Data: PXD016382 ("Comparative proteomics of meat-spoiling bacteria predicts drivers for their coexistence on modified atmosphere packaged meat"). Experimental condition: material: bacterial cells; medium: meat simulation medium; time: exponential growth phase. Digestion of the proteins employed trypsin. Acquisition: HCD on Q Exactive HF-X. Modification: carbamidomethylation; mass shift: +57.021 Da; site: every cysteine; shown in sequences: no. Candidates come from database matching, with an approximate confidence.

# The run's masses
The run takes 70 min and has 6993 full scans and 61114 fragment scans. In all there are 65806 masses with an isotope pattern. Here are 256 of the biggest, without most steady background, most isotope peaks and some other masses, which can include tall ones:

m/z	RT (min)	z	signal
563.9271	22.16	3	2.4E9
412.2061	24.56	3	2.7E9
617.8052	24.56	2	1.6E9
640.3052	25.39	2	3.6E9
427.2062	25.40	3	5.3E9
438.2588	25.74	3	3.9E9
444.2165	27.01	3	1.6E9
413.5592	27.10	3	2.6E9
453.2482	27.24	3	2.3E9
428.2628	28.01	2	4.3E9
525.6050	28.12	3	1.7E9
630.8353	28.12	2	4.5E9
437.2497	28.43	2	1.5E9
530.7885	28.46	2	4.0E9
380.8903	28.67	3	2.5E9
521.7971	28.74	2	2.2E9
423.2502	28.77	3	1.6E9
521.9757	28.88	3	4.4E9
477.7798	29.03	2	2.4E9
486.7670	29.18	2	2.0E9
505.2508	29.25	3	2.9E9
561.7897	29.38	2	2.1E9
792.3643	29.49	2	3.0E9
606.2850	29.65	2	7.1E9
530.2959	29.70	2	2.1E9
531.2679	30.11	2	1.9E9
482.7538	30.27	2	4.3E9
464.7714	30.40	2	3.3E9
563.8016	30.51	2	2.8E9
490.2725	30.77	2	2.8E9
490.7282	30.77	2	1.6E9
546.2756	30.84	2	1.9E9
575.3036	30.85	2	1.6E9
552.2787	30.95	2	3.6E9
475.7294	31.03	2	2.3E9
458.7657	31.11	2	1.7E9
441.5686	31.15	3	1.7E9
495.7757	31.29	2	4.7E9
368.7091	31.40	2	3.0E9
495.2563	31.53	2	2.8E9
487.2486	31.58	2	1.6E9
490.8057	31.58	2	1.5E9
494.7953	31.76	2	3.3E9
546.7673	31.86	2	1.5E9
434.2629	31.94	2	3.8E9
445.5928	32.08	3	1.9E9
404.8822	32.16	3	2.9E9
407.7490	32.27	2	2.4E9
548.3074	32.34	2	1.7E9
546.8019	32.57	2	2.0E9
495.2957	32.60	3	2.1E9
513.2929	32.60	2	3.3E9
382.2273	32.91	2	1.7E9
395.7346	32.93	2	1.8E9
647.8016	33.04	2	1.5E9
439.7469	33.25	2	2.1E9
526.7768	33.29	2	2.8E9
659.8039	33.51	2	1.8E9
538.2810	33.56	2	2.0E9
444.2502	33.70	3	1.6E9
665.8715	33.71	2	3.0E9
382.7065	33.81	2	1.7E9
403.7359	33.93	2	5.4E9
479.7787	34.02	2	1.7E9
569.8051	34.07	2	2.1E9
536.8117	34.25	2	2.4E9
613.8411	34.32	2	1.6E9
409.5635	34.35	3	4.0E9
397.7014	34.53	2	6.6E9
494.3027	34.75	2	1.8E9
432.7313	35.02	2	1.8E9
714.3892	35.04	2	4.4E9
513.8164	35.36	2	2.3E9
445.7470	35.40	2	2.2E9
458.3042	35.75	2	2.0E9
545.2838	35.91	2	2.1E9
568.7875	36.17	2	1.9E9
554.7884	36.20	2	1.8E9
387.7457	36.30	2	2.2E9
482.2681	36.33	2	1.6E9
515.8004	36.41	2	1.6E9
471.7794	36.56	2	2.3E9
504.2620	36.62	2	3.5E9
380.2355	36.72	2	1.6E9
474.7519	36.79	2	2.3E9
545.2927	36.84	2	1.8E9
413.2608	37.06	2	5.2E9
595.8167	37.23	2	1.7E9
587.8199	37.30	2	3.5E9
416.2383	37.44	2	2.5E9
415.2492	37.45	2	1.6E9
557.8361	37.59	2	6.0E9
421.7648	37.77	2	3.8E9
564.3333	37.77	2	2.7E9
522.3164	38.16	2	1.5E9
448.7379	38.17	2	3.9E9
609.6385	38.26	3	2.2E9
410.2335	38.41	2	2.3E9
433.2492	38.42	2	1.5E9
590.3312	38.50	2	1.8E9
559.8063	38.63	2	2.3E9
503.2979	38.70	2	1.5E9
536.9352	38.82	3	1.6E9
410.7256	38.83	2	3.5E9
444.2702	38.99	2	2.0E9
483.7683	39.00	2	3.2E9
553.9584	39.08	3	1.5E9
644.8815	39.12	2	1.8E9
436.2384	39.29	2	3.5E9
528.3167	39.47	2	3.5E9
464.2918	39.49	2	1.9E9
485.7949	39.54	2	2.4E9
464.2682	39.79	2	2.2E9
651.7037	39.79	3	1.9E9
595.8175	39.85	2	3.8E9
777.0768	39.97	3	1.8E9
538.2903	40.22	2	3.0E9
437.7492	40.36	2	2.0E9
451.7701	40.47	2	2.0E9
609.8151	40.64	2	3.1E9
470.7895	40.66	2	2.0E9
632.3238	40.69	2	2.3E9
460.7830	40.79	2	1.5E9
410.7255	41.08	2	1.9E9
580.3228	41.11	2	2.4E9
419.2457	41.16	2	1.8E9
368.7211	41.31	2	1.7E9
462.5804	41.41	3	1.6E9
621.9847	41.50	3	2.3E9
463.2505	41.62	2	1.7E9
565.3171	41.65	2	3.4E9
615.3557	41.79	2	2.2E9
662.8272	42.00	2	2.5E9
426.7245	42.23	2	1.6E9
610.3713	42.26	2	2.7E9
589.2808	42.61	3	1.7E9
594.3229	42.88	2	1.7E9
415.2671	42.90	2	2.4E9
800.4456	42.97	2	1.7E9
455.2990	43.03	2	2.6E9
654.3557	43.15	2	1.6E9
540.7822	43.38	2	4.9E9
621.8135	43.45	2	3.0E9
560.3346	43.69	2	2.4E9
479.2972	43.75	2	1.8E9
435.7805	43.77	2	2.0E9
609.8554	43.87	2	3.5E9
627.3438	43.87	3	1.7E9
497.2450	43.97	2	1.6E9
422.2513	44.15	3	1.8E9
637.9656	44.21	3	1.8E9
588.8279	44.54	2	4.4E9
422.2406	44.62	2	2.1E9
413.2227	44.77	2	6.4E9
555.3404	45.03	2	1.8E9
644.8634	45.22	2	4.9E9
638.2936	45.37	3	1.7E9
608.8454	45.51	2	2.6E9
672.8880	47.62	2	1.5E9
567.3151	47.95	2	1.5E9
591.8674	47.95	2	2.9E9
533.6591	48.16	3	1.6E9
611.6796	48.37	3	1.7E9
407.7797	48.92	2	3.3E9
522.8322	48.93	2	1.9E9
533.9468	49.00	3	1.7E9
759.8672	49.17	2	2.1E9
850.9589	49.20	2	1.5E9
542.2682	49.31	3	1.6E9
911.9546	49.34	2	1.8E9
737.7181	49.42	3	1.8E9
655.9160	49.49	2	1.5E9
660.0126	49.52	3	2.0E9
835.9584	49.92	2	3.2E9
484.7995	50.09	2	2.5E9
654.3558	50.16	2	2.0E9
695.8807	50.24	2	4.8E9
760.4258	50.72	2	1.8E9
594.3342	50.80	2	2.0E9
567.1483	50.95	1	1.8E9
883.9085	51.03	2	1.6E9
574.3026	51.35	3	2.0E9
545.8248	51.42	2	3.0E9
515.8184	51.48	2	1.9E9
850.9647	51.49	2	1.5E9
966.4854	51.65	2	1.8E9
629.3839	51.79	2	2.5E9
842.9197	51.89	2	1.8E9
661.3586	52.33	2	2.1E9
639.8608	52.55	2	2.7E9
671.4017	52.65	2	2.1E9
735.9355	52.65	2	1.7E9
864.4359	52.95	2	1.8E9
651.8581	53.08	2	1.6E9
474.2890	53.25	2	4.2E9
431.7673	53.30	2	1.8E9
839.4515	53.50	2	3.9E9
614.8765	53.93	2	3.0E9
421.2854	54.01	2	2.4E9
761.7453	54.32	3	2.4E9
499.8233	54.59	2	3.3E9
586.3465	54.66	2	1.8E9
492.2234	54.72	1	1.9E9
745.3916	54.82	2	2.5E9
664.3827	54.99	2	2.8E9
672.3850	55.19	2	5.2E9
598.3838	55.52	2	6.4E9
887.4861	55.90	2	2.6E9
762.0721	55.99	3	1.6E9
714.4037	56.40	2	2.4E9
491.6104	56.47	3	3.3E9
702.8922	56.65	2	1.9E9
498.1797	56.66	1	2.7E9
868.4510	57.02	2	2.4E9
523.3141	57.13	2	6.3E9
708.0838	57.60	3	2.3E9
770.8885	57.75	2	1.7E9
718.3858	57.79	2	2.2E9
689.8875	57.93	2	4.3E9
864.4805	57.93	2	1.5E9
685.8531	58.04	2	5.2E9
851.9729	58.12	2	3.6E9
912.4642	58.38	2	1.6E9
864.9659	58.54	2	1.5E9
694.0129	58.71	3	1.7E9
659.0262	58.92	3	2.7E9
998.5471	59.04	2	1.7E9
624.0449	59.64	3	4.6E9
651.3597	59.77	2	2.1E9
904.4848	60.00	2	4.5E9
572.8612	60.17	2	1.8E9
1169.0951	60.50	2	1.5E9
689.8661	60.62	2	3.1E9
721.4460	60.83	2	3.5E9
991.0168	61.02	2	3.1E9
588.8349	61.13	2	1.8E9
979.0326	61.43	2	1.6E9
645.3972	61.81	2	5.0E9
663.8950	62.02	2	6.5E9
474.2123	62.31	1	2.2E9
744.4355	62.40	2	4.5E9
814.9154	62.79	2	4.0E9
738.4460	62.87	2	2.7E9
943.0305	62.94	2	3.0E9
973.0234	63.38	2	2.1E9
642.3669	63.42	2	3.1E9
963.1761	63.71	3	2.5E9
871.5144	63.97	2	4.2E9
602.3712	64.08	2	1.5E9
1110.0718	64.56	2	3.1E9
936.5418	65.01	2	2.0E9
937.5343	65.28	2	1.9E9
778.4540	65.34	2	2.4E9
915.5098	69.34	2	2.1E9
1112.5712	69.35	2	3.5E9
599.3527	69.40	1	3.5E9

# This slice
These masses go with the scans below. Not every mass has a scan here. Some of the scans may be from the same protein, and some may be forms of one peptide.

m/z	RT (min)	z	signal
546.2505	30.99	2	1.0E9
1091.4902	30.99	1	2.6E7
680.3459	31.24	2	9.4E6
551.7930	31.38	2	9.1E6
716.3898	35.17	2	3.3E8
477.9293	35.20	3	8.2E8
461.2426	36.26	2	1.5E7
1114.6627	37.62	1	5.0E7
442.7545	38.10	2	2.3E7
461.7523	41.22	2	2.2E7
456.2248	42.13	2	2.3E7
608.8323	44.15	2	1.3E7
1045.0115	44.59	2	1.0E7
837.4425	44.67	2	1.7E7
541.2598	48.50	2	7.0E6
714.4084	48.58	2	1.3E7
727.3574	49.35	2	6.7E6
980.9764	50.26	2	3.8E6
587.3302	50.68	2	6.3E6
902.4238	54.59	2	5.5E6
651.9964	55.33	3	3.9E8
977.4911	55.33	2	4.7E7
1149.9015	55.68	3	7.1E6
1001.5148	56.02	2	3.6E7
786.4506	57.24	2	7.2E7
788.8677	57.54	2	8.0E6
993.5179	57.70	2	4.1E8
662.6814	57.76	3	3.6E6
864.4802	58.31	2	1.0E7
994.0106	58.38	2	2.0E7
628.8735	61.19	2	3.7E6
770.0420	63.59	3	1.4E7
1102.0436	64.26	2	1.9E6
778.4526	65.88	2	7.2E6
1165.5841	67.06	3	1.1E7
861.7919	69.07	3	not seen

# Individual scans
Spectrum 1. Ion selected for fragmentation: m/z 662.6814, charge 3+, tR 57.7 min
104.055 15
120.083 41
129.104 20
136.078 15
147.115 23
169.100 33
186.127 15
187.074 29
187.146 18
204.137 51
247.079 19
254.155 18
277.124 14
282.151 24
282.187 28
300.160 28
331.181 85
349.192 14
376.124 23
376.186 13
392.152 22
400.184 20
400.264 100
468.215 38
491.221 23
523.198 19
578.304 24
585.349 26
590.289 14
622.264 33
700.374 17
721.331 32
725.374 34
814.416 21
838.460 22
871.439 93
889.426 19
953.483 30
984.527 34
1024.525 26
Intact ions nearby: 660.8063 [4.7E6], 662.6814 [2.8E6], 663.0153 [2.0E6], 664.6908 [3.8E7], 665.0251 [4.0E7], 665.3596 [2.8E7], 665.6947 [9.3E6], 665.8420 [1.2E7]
Rank 1: MDEFVVPAIIGNDGQPVGK
Est. probability: 99%
Marked peaks: M immonium at 104.055, F immonium at 120.083, y1-H2O at 129.104, y1 at 147.115, y2-H2O at 186.127, y2 at 204.137, b2 at 247.079, internal PVG at 254.155, internal PAI at 282.187, b3 at 376.124, internal DEF at 392.152, y4 at 400.264, internal DEFV at 491.221, b4 at 523.198, y6 at 585.349, b5 at 622.264, y7 at 700.374, b6 at 721.331, y8 at 814.416, y9 at 871.439, b8 at 889.426, y10 at 984.527

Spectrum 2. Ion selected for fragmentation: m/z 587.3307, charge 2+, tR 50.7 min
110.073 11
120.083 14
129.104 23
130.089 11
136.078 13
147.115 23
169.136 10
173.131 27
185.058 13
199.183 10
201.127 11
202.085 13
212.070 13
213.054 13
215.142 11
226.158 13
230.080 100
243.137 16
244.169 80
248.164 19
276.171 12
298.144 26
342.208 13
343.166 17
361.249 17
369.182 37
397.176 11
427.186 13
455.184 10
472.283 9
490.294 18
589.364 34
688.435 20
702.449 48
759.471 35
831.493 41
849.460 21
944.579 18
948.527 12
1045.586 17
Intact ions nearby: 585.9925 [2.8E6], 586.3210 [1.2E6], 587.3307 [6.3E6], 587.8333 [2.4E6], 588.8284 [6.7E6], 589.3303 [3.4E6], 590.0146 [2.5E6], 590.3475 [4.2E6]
Rank 1: DNLEIVELTK
Est. probability: 99%
Marked peaks: y1-H2O at 129.104, y1-NH3 at 130.089, y1 at 147.115, a2 at 202.085, b2-H2O at 212.070, b2-NH3 at 213.054, internal LT at 215.142, b2 at 230.080, internal LE at 243.137, y2 at 248.164, internal EIV at 342.208, b3 at 343.166, y3 at 361.249, b4-NH3 at 455.184, y4-H2O at 472.283, y4 at 490.294, y5 at 589.364, y6 at 702.449, y7 at 831.493, y8 at 944.579

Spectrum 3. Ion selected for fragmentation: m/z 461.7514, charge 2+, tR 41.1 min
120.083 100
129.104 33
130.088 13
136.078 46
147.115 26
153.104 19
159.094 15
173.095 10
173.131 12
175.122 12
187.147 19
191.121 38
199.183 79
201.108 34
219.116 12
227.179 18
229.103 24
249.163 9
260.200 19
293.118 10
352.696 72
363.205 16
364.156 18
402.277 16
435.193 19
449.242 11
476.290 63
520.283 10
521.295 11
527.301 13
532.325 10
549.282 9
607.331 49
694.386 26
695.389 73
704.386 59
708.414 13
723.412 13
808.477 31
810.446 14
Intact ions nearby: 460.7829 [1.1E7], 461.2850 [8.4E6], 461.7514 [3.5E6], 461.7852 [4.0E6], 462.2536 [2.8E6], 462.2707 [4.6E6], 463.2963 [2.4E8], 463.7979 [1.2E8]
Rank 1: FAPMLSTR
Est. probability: 99%
Marked peaks: F immonium at 120.083, y1 at 175.122, a2 at 191.121, b2 at 219.116, y6++ at 352.696, y3 at 363.205, y4 at 476.290, y5 at 607.331, y6 at 704.386

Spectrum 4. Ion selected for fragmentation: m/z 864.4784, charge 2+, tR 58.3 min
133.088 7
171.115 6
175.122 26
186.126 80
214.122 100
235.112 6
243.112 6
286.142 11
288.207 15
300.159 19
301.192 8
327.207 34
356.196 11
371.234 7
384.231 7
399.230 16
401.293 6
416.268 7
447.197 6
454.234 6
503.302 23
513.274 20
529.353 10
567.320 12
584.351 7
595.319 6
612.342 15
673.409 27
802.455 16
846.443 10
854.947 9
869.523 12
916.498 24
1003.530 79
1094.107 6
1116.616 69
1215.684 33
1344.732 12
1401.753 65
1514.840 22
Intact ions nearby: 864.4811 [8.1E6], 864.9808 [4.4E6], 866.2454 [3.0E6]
Rank 1: NVIGEVLSNEGLSQLR
Est. probability: 99%
Marked peaks: internal IG at 171.115, y1 at 175.122, a2 at 186.126, b2 at 214.122, internal GEV at 286.142, y2 at 288.207, internal IGE at 300.159, b3 at 327.207, b4 at 384.231, internal VIGE at 399.230, y3 at 416.268, y4 at 503.302, b5 at 513.274, a6 at 584.351, b6-NH3 at 595.319, b6 at 612.342, y6 at 673.409, y7 at 802.455, y8 at 916.498, y9 at 1003.530, y10 at 1116.616, y11 at 1215.684, y12 at 1344.732, y13 at 1401.753, y14 at 1514.840

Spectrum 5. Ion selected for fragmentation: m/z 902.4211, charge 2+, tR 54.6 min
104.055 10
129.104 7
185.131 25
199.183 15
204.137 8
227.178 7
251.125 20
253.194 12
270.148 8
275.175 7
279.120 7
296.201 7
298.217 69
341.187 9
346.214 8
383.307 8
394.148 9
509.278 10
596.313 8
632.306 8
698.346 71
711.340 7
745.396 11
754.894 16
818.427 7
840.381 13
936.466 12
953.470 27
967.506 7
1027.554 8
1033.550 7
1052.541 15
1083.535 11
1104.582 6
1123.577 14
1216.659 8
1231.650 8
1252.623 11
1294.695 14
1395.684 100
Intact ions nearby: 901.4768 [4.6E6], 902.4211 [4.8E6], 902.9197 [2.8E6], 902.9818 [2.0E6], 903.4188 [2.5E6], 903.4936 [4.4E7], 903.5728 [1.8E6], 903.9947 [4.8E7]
Rank 1: MFDSAEAVIEDSYAAGK
Est. probability: 99%
Marked peaks: M immonium at 104.055, y1-H2O at 129.104, y2 at 204.137, a2 at 251.125, y3 at 275.175, b2 at 279.120, y4 at 346.214, b3 at 394.148, y5 at 509.278, y6 at 596.313, y7 at 711.340, y8 at 840.381, y9 at 953.470, y10 at 1052.541, y11 at 1123.577, y12 at 1252.623

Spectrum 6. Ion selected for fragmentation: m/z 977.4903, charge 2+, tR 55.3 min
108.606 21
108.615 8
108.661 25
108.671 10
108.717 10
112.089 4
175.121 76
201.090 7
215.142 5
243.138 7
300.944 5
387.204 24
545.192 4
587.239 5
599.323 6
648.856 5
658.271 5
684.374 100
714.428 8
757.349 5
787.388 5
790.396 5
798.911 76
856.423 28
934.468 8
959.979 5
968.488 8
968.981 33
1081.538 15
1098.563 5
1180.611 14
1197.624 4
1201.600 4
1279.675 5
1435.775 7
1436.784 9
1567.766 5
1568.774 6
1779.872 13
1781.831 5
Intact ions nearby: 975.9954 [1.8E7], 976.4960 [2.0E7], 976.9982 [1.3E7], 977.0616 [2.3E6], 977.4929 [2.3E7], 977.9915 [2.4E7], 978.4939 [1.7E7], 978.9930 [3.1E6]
Rank 1: IEDNDAVVFFNFRPDR
Est. probability: 99%
Marked peaks: R-NH3 immonium at 112.089, y1 at 175.121, a2 at 215.142, b2 at 243.138, y3 at 387.204, b5 at 587.239, y9++ at 599.323, y10++ at 648.856, b6 at 658.271, y11++ at 684.374, b7 at 757.349, y13-NH3++ at 790.396, y13++ at 798.911, y14++ at 856.423, y7-NH3 at 934.468, parent-H2O++ at 968.488, parent-NH3++ at 968.981, y8-NH3 at 1081.538, y8 at 1098.563, y9-NH3 at 1180.611, y9 at 1197.624, y10-NH3 at 1279.675, b13 at 1567.766, b13 isotope at 1568.774, b15 at 1779.872

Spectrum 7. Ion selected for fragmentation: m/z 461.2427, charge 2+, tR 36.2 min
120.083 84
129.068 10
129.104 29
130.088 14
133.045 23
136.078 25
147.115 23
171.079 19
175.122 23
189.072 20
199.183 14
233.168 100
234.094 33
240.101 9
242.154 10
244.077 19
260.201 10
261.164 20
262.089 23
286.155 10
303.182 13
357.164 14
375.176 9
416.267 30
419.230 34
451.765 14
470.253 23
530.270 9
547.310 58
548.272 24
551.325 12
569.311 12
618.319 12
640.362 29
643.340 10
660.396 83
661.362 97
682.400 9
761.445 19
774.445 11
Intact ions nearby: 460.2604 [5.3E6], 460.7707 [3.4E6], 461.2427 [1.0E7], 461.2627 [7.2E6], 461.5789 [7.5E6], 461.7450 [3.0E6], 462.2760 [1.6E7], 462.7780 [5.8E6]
Rank 1: CTLMIQR
Est. probability: 99%
Marked peaks: a1 at 133.045, y1 at 175.122, a2 at 234.094, b2-H2O at 244.077, b2 at 262.089, y2-NH3 at 286.155, y2 at 303.182, b3-H2O at 357.164, b3 at 375.176, y3 at 416.267, y4 at 547.310, y5 at 660.396, y6 at 761.445

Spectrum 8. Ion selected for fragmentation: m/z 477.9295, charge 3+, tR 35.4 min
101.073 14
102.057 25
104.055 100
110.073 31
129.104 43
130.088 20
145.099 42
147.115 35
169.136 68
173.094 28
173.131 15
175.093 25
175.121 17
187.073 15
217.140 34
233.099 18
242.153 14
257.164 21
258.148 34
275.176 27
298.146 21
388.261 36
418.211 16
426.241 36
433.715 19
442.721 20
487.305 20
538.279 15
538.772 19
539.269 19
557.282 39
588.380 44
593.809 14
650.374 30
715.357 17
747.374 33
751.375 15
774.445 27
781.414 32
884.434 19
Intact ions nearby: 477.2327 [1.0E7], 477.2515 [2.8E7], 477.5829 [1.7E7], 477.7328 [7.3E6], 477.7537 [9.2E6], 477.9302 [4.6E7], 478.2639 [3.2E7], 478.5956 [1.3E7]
Rank 1: KPAEMTGESLIQK
Est. probability: 99%
Marked peaks: Q immonium at 101.073, E immonium at 102.057, M immonium at 104.055, y1-H2O at 129.104, y1-NH3 at 130.088, y1 at 147.115, y2-H2O at 257.164, y2-NH3 at 258.148, y2 at 275.176, internal PAE at 298.146, y3 at 388.261, b4 at 426.241, b5-H2O at 539.269, b5 at 557.282, y5 at 588.380, b7 at 715.357, y7 at 774.445

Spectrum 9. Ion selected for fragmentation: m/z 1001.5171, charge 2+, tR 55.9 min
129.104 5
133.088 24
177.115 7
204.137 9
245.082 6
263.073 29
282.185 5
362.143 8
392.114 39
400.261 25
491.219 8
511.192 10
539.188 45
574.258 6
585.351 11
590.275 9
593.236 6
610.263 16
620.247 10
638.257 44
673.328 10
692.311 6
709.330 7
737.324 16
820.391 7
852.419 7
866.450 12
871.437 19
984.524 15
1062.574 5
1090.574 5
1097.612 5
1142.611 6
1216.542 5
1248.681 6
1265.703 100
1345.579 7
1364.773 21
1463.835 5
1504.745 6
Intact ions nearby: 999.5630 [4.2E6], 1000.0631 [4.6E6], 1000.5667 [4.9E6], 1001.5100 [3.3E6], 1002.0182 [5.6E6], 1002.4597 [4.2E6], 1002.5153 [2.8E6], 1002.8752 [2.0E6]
Against scan 1, this peptide measures about 16.00 Da heavier. Recurring here: scan 1's y2, y4, y9 and y10. Shifted by that mass: scan 1's b2 to 263.073, b3 to 392.114, b4 to 539.188, b5 to 638.257, b6 to 737.324.
Rank 1: M(+15.99)DEFVVPAIIGNDGQPVGK
Est. probability: 99%
Marked peaks: y1-H2O at 129.104, y2 at 204.137, internal DE at 245.082, b2 at 263.073, internal PAI at 282.185, b3 at 392.114, y4 at 400.261, internal DEFV at 491.219, a4 at 511.192, b4 at 539.188, b5-CH4SO at 574.258, a5 at 610.263, b5-H2O at 620.247, b5 at 638.257, b6-CH4SO at 673.328, a6 at 709.330, b6 at 737.324, y9 at 871.437, y10 at 984.524, y11 at 1097.612, y13-NH3 at 1248.681, y13 at 1265.703, y14 at 1364.773, y15 at 1463.835

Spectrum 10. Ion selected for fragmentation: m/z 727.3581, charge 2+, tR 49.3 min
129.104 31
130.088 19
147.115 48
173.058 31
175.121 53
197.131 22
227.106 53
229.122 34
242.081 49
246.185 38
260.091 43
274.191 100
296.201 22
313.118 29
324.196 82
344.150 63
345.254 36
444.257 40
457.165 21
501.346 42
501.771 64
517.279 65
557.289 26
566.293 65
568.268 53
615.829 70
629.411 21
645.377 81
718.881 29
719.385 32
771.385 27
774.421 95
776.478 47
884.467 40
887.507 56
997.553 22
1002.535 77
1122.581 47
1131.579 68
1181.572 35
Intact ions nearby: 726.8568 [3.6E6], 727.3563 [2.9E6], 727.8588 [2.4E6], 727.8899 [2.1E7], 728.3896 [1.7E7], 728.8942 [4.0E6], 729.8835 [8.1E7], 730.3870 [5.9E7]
Rank 1: DDPEILTYCISK
Est. probability: 90%
Marked peaks: y1-H2O at 129.104, y1-NH3 at 130.088, y1 at 147.115, b4 at 457.165, y6 at 771.385, y7 at 884.467, y8 at 997.553

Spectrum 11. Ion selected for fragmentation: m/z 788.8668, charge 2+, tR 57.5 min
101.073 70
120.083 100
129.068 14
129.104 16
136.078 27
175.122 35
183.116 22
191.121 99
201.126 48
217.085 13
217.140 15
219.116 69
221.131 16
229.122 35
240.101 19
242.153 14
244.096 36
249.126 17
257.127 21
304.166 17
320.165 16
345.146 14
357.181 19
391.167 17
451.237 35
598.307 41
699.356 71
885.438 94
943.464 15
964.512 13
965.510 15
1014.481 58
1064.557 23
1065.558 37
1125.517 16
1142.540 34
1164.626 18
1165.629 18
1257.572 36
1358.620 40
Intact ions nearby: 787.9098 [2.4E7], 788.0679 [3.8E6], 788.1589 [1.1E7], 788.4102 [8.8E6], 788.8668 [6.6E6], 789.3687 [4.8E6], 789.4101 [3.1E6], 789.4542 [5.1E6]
Rank 1: AFTDQEWTFFER
Est. probability: 99%
Marked peaks: Q immonium at 101.073, F immonium at 120.083, y1 at 175.122, a2 at 191.121, internal TD at 217.085, b2 at 219.116, internal FT-CO at 221.131, internal DQ at 244.096, internal FT at 249.126, y2 at 304.166, b3 at 320.165, internal TDQ at 345.146, y3 at 451.237, y4 at 598.307, y5 at 699.356, y6 at 885.438, y7 at 1014.481, y8-NH3 at 1125.517, y8 at 1142.540, y9 at 1257.572, y10 at 1358.620

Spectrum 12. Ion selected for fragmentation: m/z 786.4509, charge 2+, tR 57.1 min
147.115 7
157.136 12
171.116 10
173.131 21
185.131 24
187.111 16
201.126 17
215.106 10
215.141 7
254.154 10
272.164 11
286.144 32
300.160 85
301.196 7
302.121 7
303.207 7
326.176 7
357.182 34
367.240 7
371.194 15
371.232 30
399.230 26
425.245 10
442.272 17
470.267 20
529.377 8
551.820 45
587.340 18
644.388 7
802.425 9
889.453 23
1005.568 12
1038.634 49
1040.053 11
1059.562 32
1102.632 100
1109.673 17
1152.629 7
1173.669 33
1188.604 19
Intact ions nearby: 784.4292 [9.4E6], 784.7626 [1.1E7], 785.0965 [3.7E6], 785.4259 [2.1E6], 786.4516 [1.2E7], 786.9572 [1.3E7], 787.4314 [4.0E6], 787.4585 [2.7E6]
Rank 1: LADVAPTM(+15.99)LDLLGVK
Est. probability: 99%
Marked peaks: y1 at 147.115, a2 at 157.136, internal VA at 171.116, b2 at 185.131, internal DV-CO at 187.111, internal DV at 215.106, a3 at 272.164, internal ADV at 286.144, b3 at 300.160, y3 at 303.207, internal ADVA at 357.182, a4 at 371.232, b4 at 399.230, a5 at 442.272, b5 at 470.267, y5 at 529.377, y10++ at 551.820, y11++ at 587.340, y10-CH4SO at 1038.634, y10 at 1102.632, y11-CH4SO at 1109.673, y11 at 1173.669

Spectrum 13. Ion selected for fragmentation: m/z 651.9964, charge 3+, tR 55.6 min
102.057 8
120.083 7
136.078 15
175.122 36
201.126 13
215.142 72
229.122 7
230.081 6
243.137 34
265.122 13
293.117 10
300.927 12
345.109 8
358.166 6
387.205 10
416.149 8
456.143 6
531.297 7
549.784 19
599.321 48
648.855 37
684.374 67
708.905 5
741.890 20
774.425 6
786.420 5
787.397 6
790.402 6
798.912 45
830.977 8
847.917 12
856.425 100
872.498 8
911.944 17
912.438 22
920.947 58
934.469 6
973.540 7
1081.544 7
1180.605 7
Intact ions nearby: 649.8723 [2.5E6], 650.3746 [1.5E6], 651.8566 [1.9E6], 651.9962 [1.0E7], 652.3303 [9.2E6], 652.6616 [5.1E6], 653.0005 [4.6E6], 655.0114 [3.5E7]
The same neutral mass as scan 6, in a different charge state and at about the same time. Recurring here: that scan's b2, y1, y3, y9++, y10++, y11++, y13++ and y14++.
Rank 1: IEDNDAVVFFNFRPDR
Est. probability: 99%
Marked peaks: E immonium at 102.057, F immonium at 120.083, y1 at 175.122, a2 at 215.142, internal DN at 230.081, b2 at 243.137, internal DND at 345.109, b3 at 358.166, y3 at 387.205, internal DNDA at 416.149, y8++ at 549.784, y9++ at 599.321, y10++ at 648.855, y11++ at 684.374, y12++ at 741.890, y6-NH3 at 787.397, y13-NH3++ at 790.402, y13++ at 798.912, y14-NH3++ at 847.917, y14++ at 856.425, y15-H2O++ at 911.944, y15-NH3++ at 912.438, y15++ at 920.947, y7-NH3 at 934.469, y8-NH3 at 1081.544, y9-NH3 at 1180.605

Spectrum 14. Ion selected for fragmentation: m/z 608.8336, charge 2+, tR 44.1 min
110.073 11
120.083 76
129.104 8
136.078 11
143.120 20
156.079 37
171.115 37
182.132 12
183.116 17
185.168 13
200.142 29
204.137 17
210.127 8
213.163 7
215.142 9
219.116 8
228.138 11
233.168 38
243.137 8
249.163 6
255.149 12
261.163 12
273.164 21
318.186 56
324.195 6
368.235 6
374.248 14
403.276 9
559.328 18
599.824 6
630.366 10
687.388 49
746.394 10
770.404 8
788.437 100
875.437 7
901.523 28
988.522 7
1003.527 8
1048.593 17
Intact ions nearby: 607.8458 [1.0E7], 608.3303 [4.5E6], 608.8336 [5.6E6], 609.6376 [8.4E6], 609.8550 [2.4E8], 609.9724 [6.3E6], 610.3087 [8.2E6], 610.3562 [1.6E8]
Rank 1: QVLESYQLVH via the M+1 peak
Est. probability: 99%
Marked peaks: H immonium at 110.073, Y immonium at 136.078, y1 at 156.079, a2 at 200.142, b2-H2O at 210.127, b2 at 228.138, y2 at 255.149, b3-NH3 at 324.195, y3 at 368.235, y6 at 746.394, y7 at 875.437, y8 at 988.522

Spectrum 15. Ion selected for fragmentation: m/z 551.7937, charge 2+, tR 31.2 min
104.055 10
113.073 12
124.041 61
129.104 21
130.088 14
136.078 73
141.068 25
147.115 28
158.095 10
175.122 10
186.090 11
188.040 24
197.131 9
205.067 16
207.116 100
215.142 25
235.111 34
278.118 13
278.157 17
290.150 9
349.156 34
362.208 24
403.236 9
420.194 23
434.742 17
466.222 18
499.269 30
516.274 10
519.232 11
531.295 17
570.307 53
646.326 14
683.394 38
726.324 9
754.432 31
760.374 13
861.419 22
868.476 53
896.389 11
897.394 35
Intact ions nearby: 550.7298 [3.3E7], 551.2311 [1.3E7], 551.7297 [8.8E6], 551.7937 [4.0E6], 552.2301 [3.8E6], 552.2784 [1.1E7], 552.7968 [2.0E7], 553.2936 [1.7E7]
Rank 1: AYNAIAHGTGK
Est. probability: 99%
Marked peaks: y1-H2O at 129.104, y1-NH3 at 130.088, Y immonium at 136.078, y1 at 147.115, internal NA-CO at 158.095, internal NA at 186.090, a2 at 207.116, b2 at 235.111, internal YN at 278.118, b3 at 349.156, y4 at 362.208, b4 at 420.194, y9++ at 434.742, y5 at 499.269, y10++ at 516.274, y6 at 570.307, y7 at 683.394, y8 at 754.432, y9 at 868.476

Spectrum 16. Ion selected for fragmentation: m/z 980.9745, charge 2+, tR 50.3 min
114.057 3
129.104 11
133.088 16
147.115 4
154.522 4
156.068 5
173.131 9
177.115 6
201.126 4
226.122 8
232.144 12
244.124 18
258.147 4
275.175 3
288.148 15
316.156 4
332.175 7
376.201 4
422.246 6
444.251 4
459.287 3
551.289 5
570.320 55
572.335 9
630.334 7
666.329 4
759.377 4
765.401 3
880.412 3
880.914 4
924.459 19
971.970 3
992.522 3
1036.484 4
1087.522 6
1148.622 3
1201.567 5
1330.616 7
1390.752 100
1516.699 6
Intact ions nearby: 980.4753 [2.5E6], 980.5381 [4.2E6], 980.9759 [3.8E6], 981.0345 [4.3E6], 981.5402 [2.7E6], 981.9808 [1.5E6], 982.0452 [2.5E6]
Rank 1: TVDKWENYPFEEFQK via the M+1 peak
Est. probability: 99%
Marked peaks: y1-H2O at 129.104, y1 at 147.115, a2 at 173.131, b2 at 201.126, y2-NH3 at 258.147, y2 at 275.175, b3 at 316.156, y3 at 422.246, b4 at 444.251, y4 at 551.289, b5 at 630.334, b6 at 759.377, y13++ at 880.412, y13++ isotope at 880.914, y7 at 924.459, b8 at 1036.484, y8 at 1087.522, y9 at 1201.567, y10 at 1330.616, y11 at 1516.699

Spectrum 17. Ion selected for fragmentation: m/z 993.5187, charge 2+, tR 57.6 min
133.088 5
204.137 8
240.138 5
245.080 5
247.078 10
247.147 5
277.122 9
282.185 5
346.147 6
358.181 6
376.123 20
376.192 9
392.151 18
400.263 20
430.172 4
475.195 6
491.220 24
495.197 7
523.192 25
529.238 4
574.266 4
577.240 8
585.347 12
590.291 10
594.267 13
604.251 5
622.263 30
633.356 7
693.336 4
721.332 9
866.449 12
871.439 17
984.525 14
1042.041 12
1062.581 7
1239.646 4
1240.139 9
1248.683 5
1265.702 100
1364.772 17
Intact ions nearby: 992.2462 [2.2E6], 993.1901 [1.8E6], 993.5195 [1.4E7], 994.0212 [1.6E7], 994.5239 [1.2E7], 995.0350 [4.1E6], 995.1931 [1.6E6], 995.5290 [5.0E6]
Same neutral mass as scan 1, in a different charge state and at about the same time. Shared peaks include that scan's b4, b5, b6, y2, y4, y6, y9 and y10.
Rank 1: MDEFVVPAIIGNDGQPVGK
Est. probability: 99%
Marked peaks: y2 at 204.137, internal DE at 245.080, b2 at 247.078, internal FV at 247.147, internal EF at 277.122, internal PAI at 282.185, internal EFV-H2O at 358.181, b3 at 376.123, internal EFV at 376.192, internal DEF at 392.151, y4 at 400.263, internal DEFV at 491.220, a4 at 495.197, b4 at 523.192, y6 at 585.347, a5 at 594.267, b5-H2O at 604.251, b5 at 622.263, y13++ at 633.356, a6 at 693.336, b6 at 721.332, y9 at 871.439, y10 at 984.525, y13-NH3 at 1248.683, y13 at 1265.702, y14 at 1364.772

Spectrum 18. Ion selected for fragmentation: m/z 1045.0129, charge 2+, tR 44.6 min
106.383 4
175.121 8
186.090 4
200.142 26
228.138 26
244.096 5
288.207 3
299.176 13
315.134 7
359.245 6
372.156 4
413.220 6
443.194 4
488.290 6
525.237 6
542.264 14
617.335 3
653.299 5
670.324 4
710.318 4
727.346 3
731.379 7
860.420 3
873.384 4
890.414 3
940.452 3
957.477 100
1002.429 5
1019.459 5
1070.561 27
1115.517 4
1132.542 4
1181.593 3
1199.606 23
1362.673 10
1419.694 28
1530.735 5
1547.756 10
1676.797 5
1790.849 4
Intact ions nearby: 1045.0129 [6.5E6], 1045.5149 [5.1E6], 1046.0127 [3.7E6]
Rank 1: NIANEQGYELPENEEALR
Est. probability: 99%
Marked peaks: y1 at 175.121, internal AN at 186.090, a2 at 200.142, b2 at 228.138, internal NE at 244.096, y2 at 288.207, b3 at 299.176, internal ANE at 315.134, y3 at 359.245, internal NEQ at 372.156, b4 at 413.220, internal ANEQ at 443.194, y4 at 488.290, b5-NH3 at 525.237, b5 at 542.264, y5 at 617.335, b6-NH3 at 653.299, b6 at 670.324, b7-NH3 at 710.318, b7 at 727.346, y6 at 731.379, y7 at 860.420, b8-NH3 at 873.384, b8 at 890.414, y8-NH3 at 940.452, y8 at 957.477, b9-NH3 at 1002.429, b9 at 1019.459, y9 at 1070.561, b10-NH3 at 1115.517, b10 at 1132.542, y10-H2O at 1181.593, y10 at 1199.606, y11 at 1362.673, y12 at 1419.694, y13-NH3 at 1530.735, y13 at 1547.756, y14 at 1676.797, y15 at 1790.849

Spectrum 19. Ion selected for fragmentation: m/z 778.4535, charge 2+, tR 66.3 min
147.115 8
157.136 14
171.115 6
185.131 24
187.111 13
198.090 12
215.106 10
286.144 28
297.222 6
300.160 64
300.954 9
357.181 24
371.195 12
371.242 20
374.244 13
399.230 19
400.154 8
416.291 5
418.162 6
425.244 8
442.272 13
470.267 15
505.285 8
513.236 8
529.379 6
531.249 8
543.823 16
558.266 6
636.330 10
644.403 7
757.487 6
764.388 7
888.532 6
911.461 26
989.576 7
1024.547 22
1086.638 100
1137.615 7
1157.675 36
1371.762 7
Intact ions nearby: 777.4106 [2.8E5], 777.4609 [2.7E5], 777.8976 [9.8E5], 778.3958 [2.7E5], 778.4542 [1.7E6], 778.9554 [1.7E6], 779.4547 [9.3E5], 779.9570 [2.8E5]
Compared with scan 12, this peptide measures about 15.99 Da lighter. The peaks in common include that scan's b2, b3, b4, b5, y1 and y5. Shifted by that mass, divided by the ion's charge: that scan's y10 to 1086.638, y10++ to 543.823, y11 to 1157.675.
Rank 1: LADVAPTMLDLLGVK
Est. probability: 99%
Marked peaks: y1 at 147.115, a2 at 157.136, internal VA at 171.115, b2 at 185.131, internal DV-CO at 187.111, internal DV at 215.106, internal ADV at 286.144, b3 at 300.160, internal ADVA at 357.181, b4 at 399.230, y4 at 416.291, a5 at 442.272, b5 at 470.267, y5 at 529.379, y10++ at 543.823, internal PTMLD at 558.266, y6 at 644.403, y7 at 757.487, y8 at 888.532, y9 at 989.576, y10 at 1086.638, y11 at 1157.675, y13 at 1371.762
Further peaks fit a co-eluting peptide: GSASDIIFQMMGGLK [z=2] - y4 at 374.244, b5 at 418.162, y5 at 505.285, b6 at 531.249, y6 at 636.330, y7 at 764.388, y8 at 911.461, y9 at 1024.547

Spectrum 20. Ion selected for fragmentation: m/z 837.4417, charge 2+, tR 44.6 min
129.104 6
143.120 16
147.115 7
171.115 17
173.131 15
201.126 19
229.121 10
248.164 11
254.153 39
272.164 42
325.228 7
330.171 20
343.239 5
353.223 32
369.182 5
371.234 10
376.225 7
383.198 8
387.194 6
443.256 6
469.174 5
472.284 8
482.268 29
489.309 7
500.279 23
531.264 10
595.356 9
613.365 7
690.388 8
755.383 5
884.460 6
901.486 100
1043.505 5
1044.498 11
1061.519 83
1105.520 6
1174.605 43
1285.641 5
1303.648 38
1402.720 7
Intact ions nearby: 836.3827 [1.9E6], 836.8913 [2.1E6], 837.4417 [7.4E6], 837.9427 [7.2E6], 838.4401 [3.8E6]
Rank 1: GITVEICPNSNLQTK
Est. probability: 99%
Marked peaks: y1-H2O at 129.104, a2 at 143.120, y1 at 147.115, b2 at 171.115, internal TV-CO at 173.131, internal TV at 201.126, internal VE at 229.121, y2 at 248.164, b3-H2O at 254.153, b3 at 272.164, internal TVE at 330.171, a4 at 343.239, b4-H2O at 353.223, b4 at 371.234, y3 at 376.225, internal ITVE at 443.256, y4-NH3 at 472.284, b5-H2O at 482.268, y4 at 489.309, b5 at 500.279, y9++ at 531.264, b6-H2O at 595.356, b6 at 613.365, y6 at 690.388, b7-H2O at 755.383, y8-NH3 at 884.460, y8 at 901.486, y9-H2O at 1043.505, y9-NH3 at 1044.498, y9 at 1061.519, y10 at 1174.605, y11-H2O at 1285.641, y11 at 1303.648, y12 at 1402.720

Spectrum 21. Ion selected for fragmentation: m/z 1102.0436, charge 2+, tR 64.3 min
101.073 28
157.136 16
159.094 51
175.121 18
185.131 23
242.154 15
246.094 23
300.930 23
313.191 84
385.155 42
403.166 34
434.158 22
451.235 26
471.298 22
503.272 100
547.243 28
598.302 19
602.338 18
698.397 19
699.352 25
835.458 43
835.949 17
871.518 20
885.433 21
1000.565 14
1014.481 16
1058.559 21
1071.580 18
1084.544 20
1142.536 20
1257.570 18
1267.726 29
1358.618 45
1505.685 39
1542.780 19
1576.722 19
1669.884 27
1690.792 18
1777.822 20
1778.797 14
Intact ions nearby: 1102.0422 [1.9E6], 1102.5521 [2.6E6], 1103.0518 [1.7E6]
Compared with scan 11, this peptide measures about 626.35 Da heavier. Shared peaks include scan 11's y3, y4, y5, y6, y7, y8, y9 and y10.
Rank 1: AIQLSNAFTDQEWTFFER
Est. probability: 99%
Marked peaks: Q immonium at 101.073, a2 at 157.136, W immonium at 159.094, y1 at 175.121, b2 at 185.131, internal IQ at 242.154, b3 at 313.191, y3 at 451.235, y4 at 598.302, b7 at 698.397, y5 at 699.352, y6 at 885.433, y7 at 1014.481, y8 at 1142.536, y9 at 1257.570, y10 at 1358.618, y11 at 1505.685, y12 at 1576.722, y13 at 1690.792, y14 at 1777.822
Further peaks fit a co-eluting peptide: NMMGLICDPVAGLVEVPCVK [z=2] - b2 at 246.094, b4 at 434.158, y4 at 503.272, b5 at 547.243, y5 at 602.338, y9 at 1000.565, y12 at 1267.726, y14 at 1542.780

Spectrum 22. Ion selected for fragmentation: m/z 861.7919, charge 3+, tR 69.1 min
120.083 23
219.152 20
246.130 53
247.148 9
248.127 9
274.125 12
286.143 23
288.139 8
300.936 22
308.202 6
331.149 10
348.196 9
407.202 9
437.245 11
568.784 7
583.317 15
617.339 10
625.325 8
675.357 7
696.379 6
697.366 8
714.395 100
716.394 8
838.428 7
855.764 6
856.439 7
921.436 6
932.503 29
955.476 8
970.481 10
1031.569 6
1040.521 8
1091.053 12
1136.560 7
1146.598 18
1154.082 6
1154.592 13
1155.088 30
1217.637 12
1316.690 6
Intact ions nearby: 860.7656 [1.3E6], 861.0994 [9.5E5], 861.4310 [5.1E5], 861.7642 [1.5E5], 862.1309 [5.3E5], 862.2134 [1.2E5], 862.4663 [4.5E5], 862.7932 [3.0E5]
Rank 1: FVTMTLYNPSIVADVAFPPIEMK
Est. probability: 99%
Marked peaks: F immonium at 120.083, a2 at 219.152, b2 at 247.148, internal VAD at 286.143, internal PPI at 308.202, b3 at 348.196, y3 at 407.202, internal PPIE at 437.245, internal PSIVAD at 583.317, y5 at 617.339, b6-H2O at 675.357, y6-H2O at 696.379, y6-NH3 at 697.366, y6 at 714.395, b7-H2O at 838.428, b7 at 856.439, y8 at 932.503, b8 at 970.481, y9 at 1031.569, b10-H2O at 1136.560, y10 at 1146.598, y11 at 1217.637

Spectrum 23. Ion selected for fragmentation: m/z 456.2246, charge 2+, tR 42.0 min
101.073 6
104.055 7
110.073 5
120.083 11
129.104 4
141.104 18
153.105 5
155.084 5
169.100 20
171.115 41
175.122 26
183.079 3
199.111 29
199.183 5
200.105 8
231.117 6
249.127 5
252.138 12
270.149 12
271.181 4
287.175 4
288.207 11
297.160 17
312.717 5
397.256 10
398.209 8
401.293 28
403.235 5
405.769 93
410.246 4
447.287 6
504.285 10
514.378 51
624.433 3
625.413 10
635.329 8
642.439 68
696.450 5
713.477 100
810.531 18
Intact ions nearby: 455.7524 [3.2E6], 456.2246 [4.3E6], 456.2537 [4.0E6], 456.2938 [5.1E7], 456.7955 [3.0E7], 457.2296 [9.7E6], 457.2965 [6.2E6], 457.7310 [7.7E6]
Rank 1: EFMTLDR
Est. probability: 90%
Marked peaks: M immonium at 104.055, F immonium at 120.083, y1 at 175.122, a2 at 249.127, y3 at 403.235, y4 at 504.285, y5 at 635.329

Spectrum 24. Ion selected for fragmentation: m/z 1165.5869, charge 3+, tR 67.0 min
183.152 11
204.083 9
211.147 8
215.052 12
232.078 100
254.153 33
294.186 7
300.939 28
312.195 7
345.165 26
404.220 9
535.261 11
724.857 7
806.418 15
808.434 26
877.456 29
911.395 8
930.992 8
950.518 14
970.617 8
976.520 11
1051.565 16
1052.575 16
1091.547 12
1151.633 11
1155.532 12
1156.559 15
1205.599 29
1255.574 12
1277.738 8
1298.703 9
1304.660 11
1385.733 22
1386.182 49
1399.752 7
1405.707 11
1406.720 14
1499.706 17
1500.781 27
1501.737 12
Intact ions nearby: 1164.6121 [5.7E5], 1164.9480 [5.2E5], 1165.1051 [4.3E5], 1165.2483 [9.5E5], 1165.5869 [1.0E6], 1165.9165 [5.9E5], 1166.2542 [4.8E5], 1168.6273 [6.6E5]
Rank 1: no reliable match

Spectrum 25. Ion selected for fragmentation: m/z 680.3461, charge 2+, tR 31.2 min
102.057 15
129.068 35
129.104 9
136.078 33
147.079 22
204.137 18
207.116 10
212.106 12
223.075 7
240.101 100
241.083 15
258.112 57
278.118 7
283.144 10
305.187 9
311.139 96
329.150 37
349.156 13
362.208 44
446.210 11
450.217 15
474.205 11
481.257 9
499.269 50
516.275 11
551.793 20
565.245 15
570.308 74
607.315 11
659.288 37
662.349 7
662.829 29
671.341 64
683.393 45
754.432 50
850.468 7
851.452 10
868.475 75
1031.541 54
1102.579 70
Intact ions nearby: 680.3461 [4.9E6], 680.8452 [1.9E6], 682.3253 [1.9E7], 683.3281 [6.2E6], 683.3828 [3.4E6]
Against scan 15, this peptide measures about 257.10 Da heavier. Recurring here: that scan's y4, y5, y6, y7, y8, y9 and y10++.
Rank 1: EQAYNAIAHGTGK
Est. probability: 99%
Marked peaks: a1 at 102.057, y1-H2O at 129.104, Y immonium at 136.078, y2 at 204.137, b2-H2O at 240.101, b2-NH3 at 241.083, b2 at 258.112, internal YN at 278.118, y3 at 305.187, b3-H2O at 311.139, b3 at 329.150, internal AYN at 349.156, y4 at 362.208, b4-H2O at 474.205, y5-H2O at 481.257, y5 at 499.269, y10++ at 516.275, y11++ at 551.793, y6 at 570.308, y12-NH3++ at 607.315, b6-H2O at 659.288, parent-H2O++ at 671.341, y7 at 683.393, y8 at 754.432, y9-H2O at 850.468, y9-NH3 at 851.452, y9 at 868.475, y10 at 1031.541, y11 at 1102.579

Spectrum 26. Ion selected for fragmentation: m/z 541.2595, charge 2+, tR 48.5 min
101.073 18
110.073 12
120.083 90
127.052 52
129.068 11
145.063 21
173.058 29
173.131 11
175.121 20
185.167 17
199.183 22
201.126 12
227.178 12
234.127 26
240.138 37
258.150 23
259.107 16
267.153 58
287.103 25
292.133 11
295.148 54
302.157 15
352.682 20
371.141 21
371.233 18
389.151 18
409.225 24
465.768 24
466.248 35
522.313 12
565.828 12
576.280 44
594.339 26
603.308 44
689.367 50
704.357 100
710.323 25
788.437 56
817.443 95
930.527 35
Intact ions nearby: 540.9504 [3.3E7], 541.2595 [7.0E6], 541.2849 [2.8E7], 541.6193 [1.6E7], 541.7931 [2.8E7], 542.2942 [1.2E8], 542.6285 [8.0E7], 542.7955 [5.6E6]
Rank 1: SNGILCMMR
Est. probability: 90%
Marked peaks: y1 at 175.121, b3 at 259.107, y5 at 710.323

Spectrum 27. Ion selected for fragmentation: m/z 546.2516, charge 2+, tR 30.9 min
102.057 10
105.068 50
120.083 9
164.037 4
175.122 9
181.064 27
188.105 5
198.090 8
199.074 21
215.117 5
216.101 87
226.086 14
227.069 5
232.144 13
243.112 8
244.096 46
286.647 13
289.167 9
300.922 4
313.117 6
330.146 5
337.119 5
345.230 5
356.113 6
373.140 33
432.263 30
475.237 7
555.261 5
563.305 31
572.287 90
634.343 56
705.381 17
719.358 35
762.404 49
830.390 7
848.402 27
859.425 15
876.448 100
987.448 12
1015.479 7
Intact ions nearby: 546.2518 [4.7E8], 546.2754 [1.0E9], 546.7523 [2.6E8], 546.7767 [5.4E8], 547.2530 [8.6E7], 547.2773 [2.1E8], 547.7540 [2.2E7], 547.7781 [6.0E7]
Rank 1: NEEFPGENR
Est. probability: 99%
Marked peaks: E immonium at 102.057, F immonium at 120.083, y1 at 175.122, a2 at 216.101, b2-H2O at 226.086, b2-NH3 at 227.069, b2 at 244.096, y5++ at 286.647, y2 at 289.167, b3-NH3 at 356.113, b3 at 373.140, y4 at 475.237, y5-NH3 at 555.261, y5 at 572.287, y6 at 719.358, y7-H2O at 830.390, y7 at 848.402
Further peaks fit a co-eluting peptide: SQNGAAMSIGR [z=2] - y2 at 232.144, b3 at 330.146, y3 at 345.230, y4 at 432.263, y5 at 563.305, y6 at 634.343, y7 at 705.381, y8 at 762.404, y9 at 876.448

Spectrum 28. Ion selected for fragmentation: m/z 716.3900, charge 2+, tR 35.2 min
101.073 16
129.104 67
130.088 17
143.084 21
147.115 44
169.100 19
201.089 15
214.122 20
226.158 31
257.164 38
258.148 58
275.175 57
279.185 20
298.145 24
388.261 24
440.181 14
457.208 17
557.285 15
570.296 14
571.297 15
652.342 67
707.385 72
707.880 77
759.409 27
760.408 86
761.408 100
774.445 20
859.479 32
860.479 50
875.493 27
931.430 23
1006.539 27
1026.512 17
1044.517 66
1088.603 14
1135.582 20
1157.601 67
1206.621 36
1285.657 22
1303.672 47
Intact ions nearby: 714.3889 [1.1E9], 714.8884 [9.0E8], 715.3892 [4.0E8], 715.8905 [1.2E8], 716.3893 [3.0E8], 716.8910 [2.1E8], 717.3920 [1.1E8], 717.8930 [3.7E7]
Same neutral mass as scan 8, at another charge and at about the same time. Shared peaks include that scan's b5, y1, y2, y3 and y7.
Rank 1: KPAEMTGESLIQK
Est. probability: 99%
Marked peaks: Q immonium at 101.073, y1-H2O at 129.104, y1-NH3 at 130.088, y1 at 147.115, internal PA at 169.100, internal AE at 201.089, b2 at 226.158, y2-H2O at 257.164, y2-NH3 at 258.148, y2 at 275.175, b3-H2O at 279.185, internal PAE at 298.145, y3 at 388.261, b5 at 557.285, b11-H2O++ at 570.296, y12++ at 652.342, parent-H2O++ at 707.385, parent-NH3++ at 707.880, y7 at 774.445, y8 at 875.493, b9 at 931.430, y9 at 1006.539, b10-H2O at 1026.512, b10 at 1044.517, y10 at 1135.582, b11 at 1157.601, y11 at 1206.621, b12 at 1285.657, y12 at 1303.672

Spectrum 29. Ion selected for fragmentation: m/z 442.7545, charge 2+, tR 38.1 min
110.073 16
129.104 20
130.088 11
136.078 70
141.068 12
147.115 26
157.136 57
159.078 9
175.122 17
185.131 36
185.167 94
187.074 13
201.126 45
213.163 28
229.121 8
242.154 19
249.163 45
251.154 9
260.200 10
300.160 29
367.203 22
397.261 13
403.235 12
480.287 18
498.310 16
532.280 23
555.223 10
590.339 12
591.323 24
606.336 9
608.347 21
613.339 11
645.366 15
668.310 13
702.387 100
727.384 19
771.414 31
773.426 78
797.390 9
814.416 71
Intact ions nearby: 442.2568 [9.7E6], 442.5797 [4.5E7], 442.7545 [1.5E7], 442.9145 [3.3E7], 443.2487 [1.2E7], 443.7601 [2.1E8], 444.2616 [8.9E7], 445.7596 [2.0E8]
Rank 1: LYQIGYK
Est. probability: 99%
Marked peaks: y1-H2O at 129.104, y1-NH3 at 130.088, Y immonium at 136.078, y1 at 147.115, a2 at 249.163, y3 at 367.203, y4 at 480.287, y5-NH3 at 591.323, y5 at 608.347, y6 at 771.414
Further peaks fit a co-eluting peptide: VLADISNDTHLK [z=3] - b2 at 213.163, y2 at 260.200, y3 at 397.261, y4 at 498.310, y5 at 613.339, y6 at 727.384, y7 at 814.416

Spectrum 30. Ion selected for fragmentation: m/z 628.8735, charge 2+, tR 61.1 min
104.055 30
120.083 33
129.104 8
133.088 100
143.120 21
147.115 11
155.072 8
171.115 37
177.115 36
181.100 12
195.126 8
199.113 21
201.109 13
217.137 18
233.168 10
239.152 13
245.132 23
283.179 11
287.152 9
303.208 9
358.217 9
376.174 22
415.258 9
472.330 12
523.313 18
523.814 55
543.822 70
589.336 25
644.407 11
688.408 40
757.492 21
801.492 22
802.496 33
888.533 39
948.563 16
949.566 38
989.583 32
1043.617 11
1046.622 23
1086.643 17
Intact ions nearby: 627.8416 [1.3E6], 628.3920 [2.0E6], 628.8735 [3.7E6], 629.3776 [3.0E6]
Relative to scan 19, this peptide measures about 299.16 Da lighter. Shared peaks include that scan's y1, y6, y7, y8, y9, y10 and y10++.
Rank 1: VAPTMLDLLGVK
Est. probability: 99%
Marked peaks: M immonium at 104.055, y1-H2O at 129.104, a2 at 143.120, y1 at 147.115, b2 at 171.115, y3 at 303.208, y10++ at 543.822, y6 at 644.407, y7 at 757.492, y8 at 888.533, y9 at 989.583, y10 at 1086.643

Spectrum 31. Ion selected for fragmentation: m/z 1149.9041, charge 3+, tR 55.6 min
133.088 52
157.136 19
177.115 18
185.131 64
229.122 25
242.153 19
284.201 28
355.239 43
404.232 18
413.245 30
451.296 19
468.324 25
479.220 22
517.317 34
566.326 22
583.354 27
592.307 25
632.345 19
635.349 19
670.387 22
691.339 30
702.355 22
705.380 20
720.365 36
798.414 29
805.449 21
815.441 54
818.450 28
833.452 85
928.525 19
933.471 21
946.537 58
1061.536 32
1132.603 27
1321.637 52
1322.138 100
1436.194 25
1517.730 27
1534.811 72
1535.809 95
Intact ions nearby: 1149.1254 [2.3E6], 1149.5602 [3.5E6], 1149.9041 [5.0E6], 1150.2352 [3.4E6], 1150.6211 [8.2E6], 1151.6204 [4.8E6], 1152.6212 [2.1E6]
Rank 1: LAVEYDLPITLHAGECGCATNVQDSVDLGATR via the M+2 peak
Est. probability: 75%
Lower-ranked matches: LAVEYDLPITLHAGECGCATN(+0.98)VQDSVDLGATR via the M+1 peak, probability 15%
Marked peaks for the first candidate: a2 at 157.136, b2 at 185.131, internal LGA at 242.153, b3 at 284.201, y4 at 404.232, b4 at 413.245, y5 at 517.317, y6 at 632.345, b6 at 691.339, y8 at 818.450, y9 at 933.471, y10 at 1061.536, y25++ at 1321.637, y25++ isotope at 1322.138

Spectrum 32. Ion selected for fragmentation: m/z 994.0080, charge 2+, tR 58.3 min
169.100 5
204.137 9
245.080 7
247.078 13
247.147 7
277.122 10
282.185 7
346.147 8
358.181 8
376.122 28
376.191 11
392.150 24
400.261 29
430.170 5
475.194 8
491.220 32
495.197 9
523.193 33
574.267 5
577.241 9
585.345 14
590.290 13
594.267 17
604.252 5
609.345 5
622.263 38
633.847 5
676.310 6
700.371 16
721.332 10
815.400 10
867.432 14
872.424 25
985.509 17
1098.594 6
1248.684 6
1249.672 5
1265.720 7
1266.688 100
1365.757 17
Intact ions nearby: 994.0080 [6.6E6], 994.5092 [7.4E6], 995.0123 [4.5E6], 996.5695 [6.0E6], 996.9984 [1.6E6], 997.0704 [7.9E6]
Against scan 17, the neutral mass is about 0.98 Da heavier. The peaks in common include that scan's b2, b3, b4, b5, b6, y2, y4 and y6. Shifted by that mass, divided by the ion's charge: that scan's y9 to 872.424, y10 to 985.509, y13 to 1266.688, y13++ to 633.847, y14 to 1365.757.
Rank 1: MDEFVVPAIIGN(+0.98)DGQPVGK
Est. probability: 99%
Marked peaks: internal PA at 169.100, y2 at 204.137, internal DE at 245.080, b2 at 247.078, internal FV at 247.147, internal EF at 277.122, internal PAI at 282.185, internal EFV-H2O at 358.181, b3 at 376.122, internal EFV at 376.191, internal DEF at 392.150, y4 at 400.261, internal DEFV at 491.220, a4 at 495.197, b4 at 523.193, y6 at 585.345, a5 at 594.267, b5-H2O at 604.252, b5 at 622.263, y13++ at 633.847, y7 at 700.371, b6 at 721.332, y8 at 815.400, y9 at 872.424, y10 at 985.509, y11 at 1098.594, y13-H2O at 1248.684, y13 at 1266.688, y14 at 1365.757

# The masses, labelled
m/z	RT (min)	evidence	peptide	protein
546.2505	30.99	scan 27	NEEFPGENR	gpmI
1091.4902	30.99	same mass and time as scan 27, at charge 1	NEEFPGENR	gpmI
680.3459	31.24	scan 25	EQAYNAIAHGTGK	gpmI
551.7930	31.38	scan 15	AYNAIAHGTGK	gpmI
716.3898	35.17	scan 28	KPAEMTGESLIQK	gpmI
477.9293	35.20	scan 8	KPAEMTGESLIQK	gpmI
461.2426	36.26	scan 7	CTLMIQR	Aromatic compound catabolic protein (A0A7Z8CXU8)
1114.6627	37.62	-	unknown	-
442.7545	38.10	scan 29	LYQIGYK	add
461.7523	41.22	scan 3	FAPMLSTR	add
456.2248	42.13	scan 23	EFMTLDR	add
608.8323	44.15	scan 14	QVLESYQLVH via the M+1 peak	add
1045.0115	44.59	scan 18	NIANEQGYELPENEEALR	add
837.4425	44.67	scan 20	GITVEICPNSNLQTK	add
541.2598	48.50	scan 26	SNGILCMMR	add
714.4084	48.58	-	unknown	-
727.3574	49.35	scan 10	DDPEILTYCISK	add
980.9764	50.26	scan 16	TVDKWENYPFEEFQK via the M+1 peak	add
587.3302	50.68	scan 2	DNLEIVELTK	add
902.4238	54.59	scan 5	MFDSAEAVIEDSYAAGK	gpmI
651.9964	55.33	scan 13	IEDNDAVVFFNFRPDR	gpmI
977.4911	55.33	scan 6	IEDNDAVVFFNFRPDR	gpmI
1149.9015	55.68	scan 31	LAVEYDLPITLHAGECGCATNVQDSVDLGATR via the M+2 peak (uncertain)	add
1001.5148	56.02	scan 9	M(+15.99)DEFVVPAIIGNDGQPVGK	gpmI
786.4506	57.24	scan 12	LADVAPTM(+15.99)LDLLGVK	gpmI
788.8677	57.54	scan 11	AFTDQEWTFFER	gpmI
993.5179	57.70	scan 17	MDEFVVPAIIGNDGQPVGK	gpmI
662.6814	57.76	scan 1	MDEFVVPAIIGNDGQPVGK	gpmI
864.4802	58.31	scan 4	NVIGEVLSNEGLSQLR	gpmI
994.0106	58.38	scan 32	MDEFVVPAIIGN(+0.98)DGQPVGK	gpmI
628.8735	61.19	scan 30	VAPTMLDLLGVK	gpmI
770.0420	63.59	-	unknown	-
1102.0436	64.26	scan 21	AIQLSNAFTDQEWTFFER	gpmI
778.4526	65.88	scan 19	LADVAPTMLDLLGVK	gpmI
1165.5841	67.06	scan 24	unknown	-
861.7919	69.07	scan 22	FVTMTLYNPSIVADVAFPPIEMK	gpmI

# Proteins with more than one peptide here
- Scans 1, 4, 5, 6, 8, 9, 11, 12, 13, 15, 17, 19, 21, 22, 25, 27, 28, 30 and 32: 13 peptides of 2,3-bisphosphoglycerate-independent phosphoglycerate mutase (gpmI, A0A2R7ZYQ7). These scans cover residues 199-281, 290-328, 347-355 and 482-509 of its 509 residues.
- Scans 2, 3, 10, 14, 16, 18, 20, 23, 26, 29 and 31: 11 peptides of adenosine deaminase (add, A0A7Z8D1R0). These scans cover residues 32-49, 104-111, 138-146, 152-161, 191-222, 231-272, 294-307 and 333-342 of its 342 residues.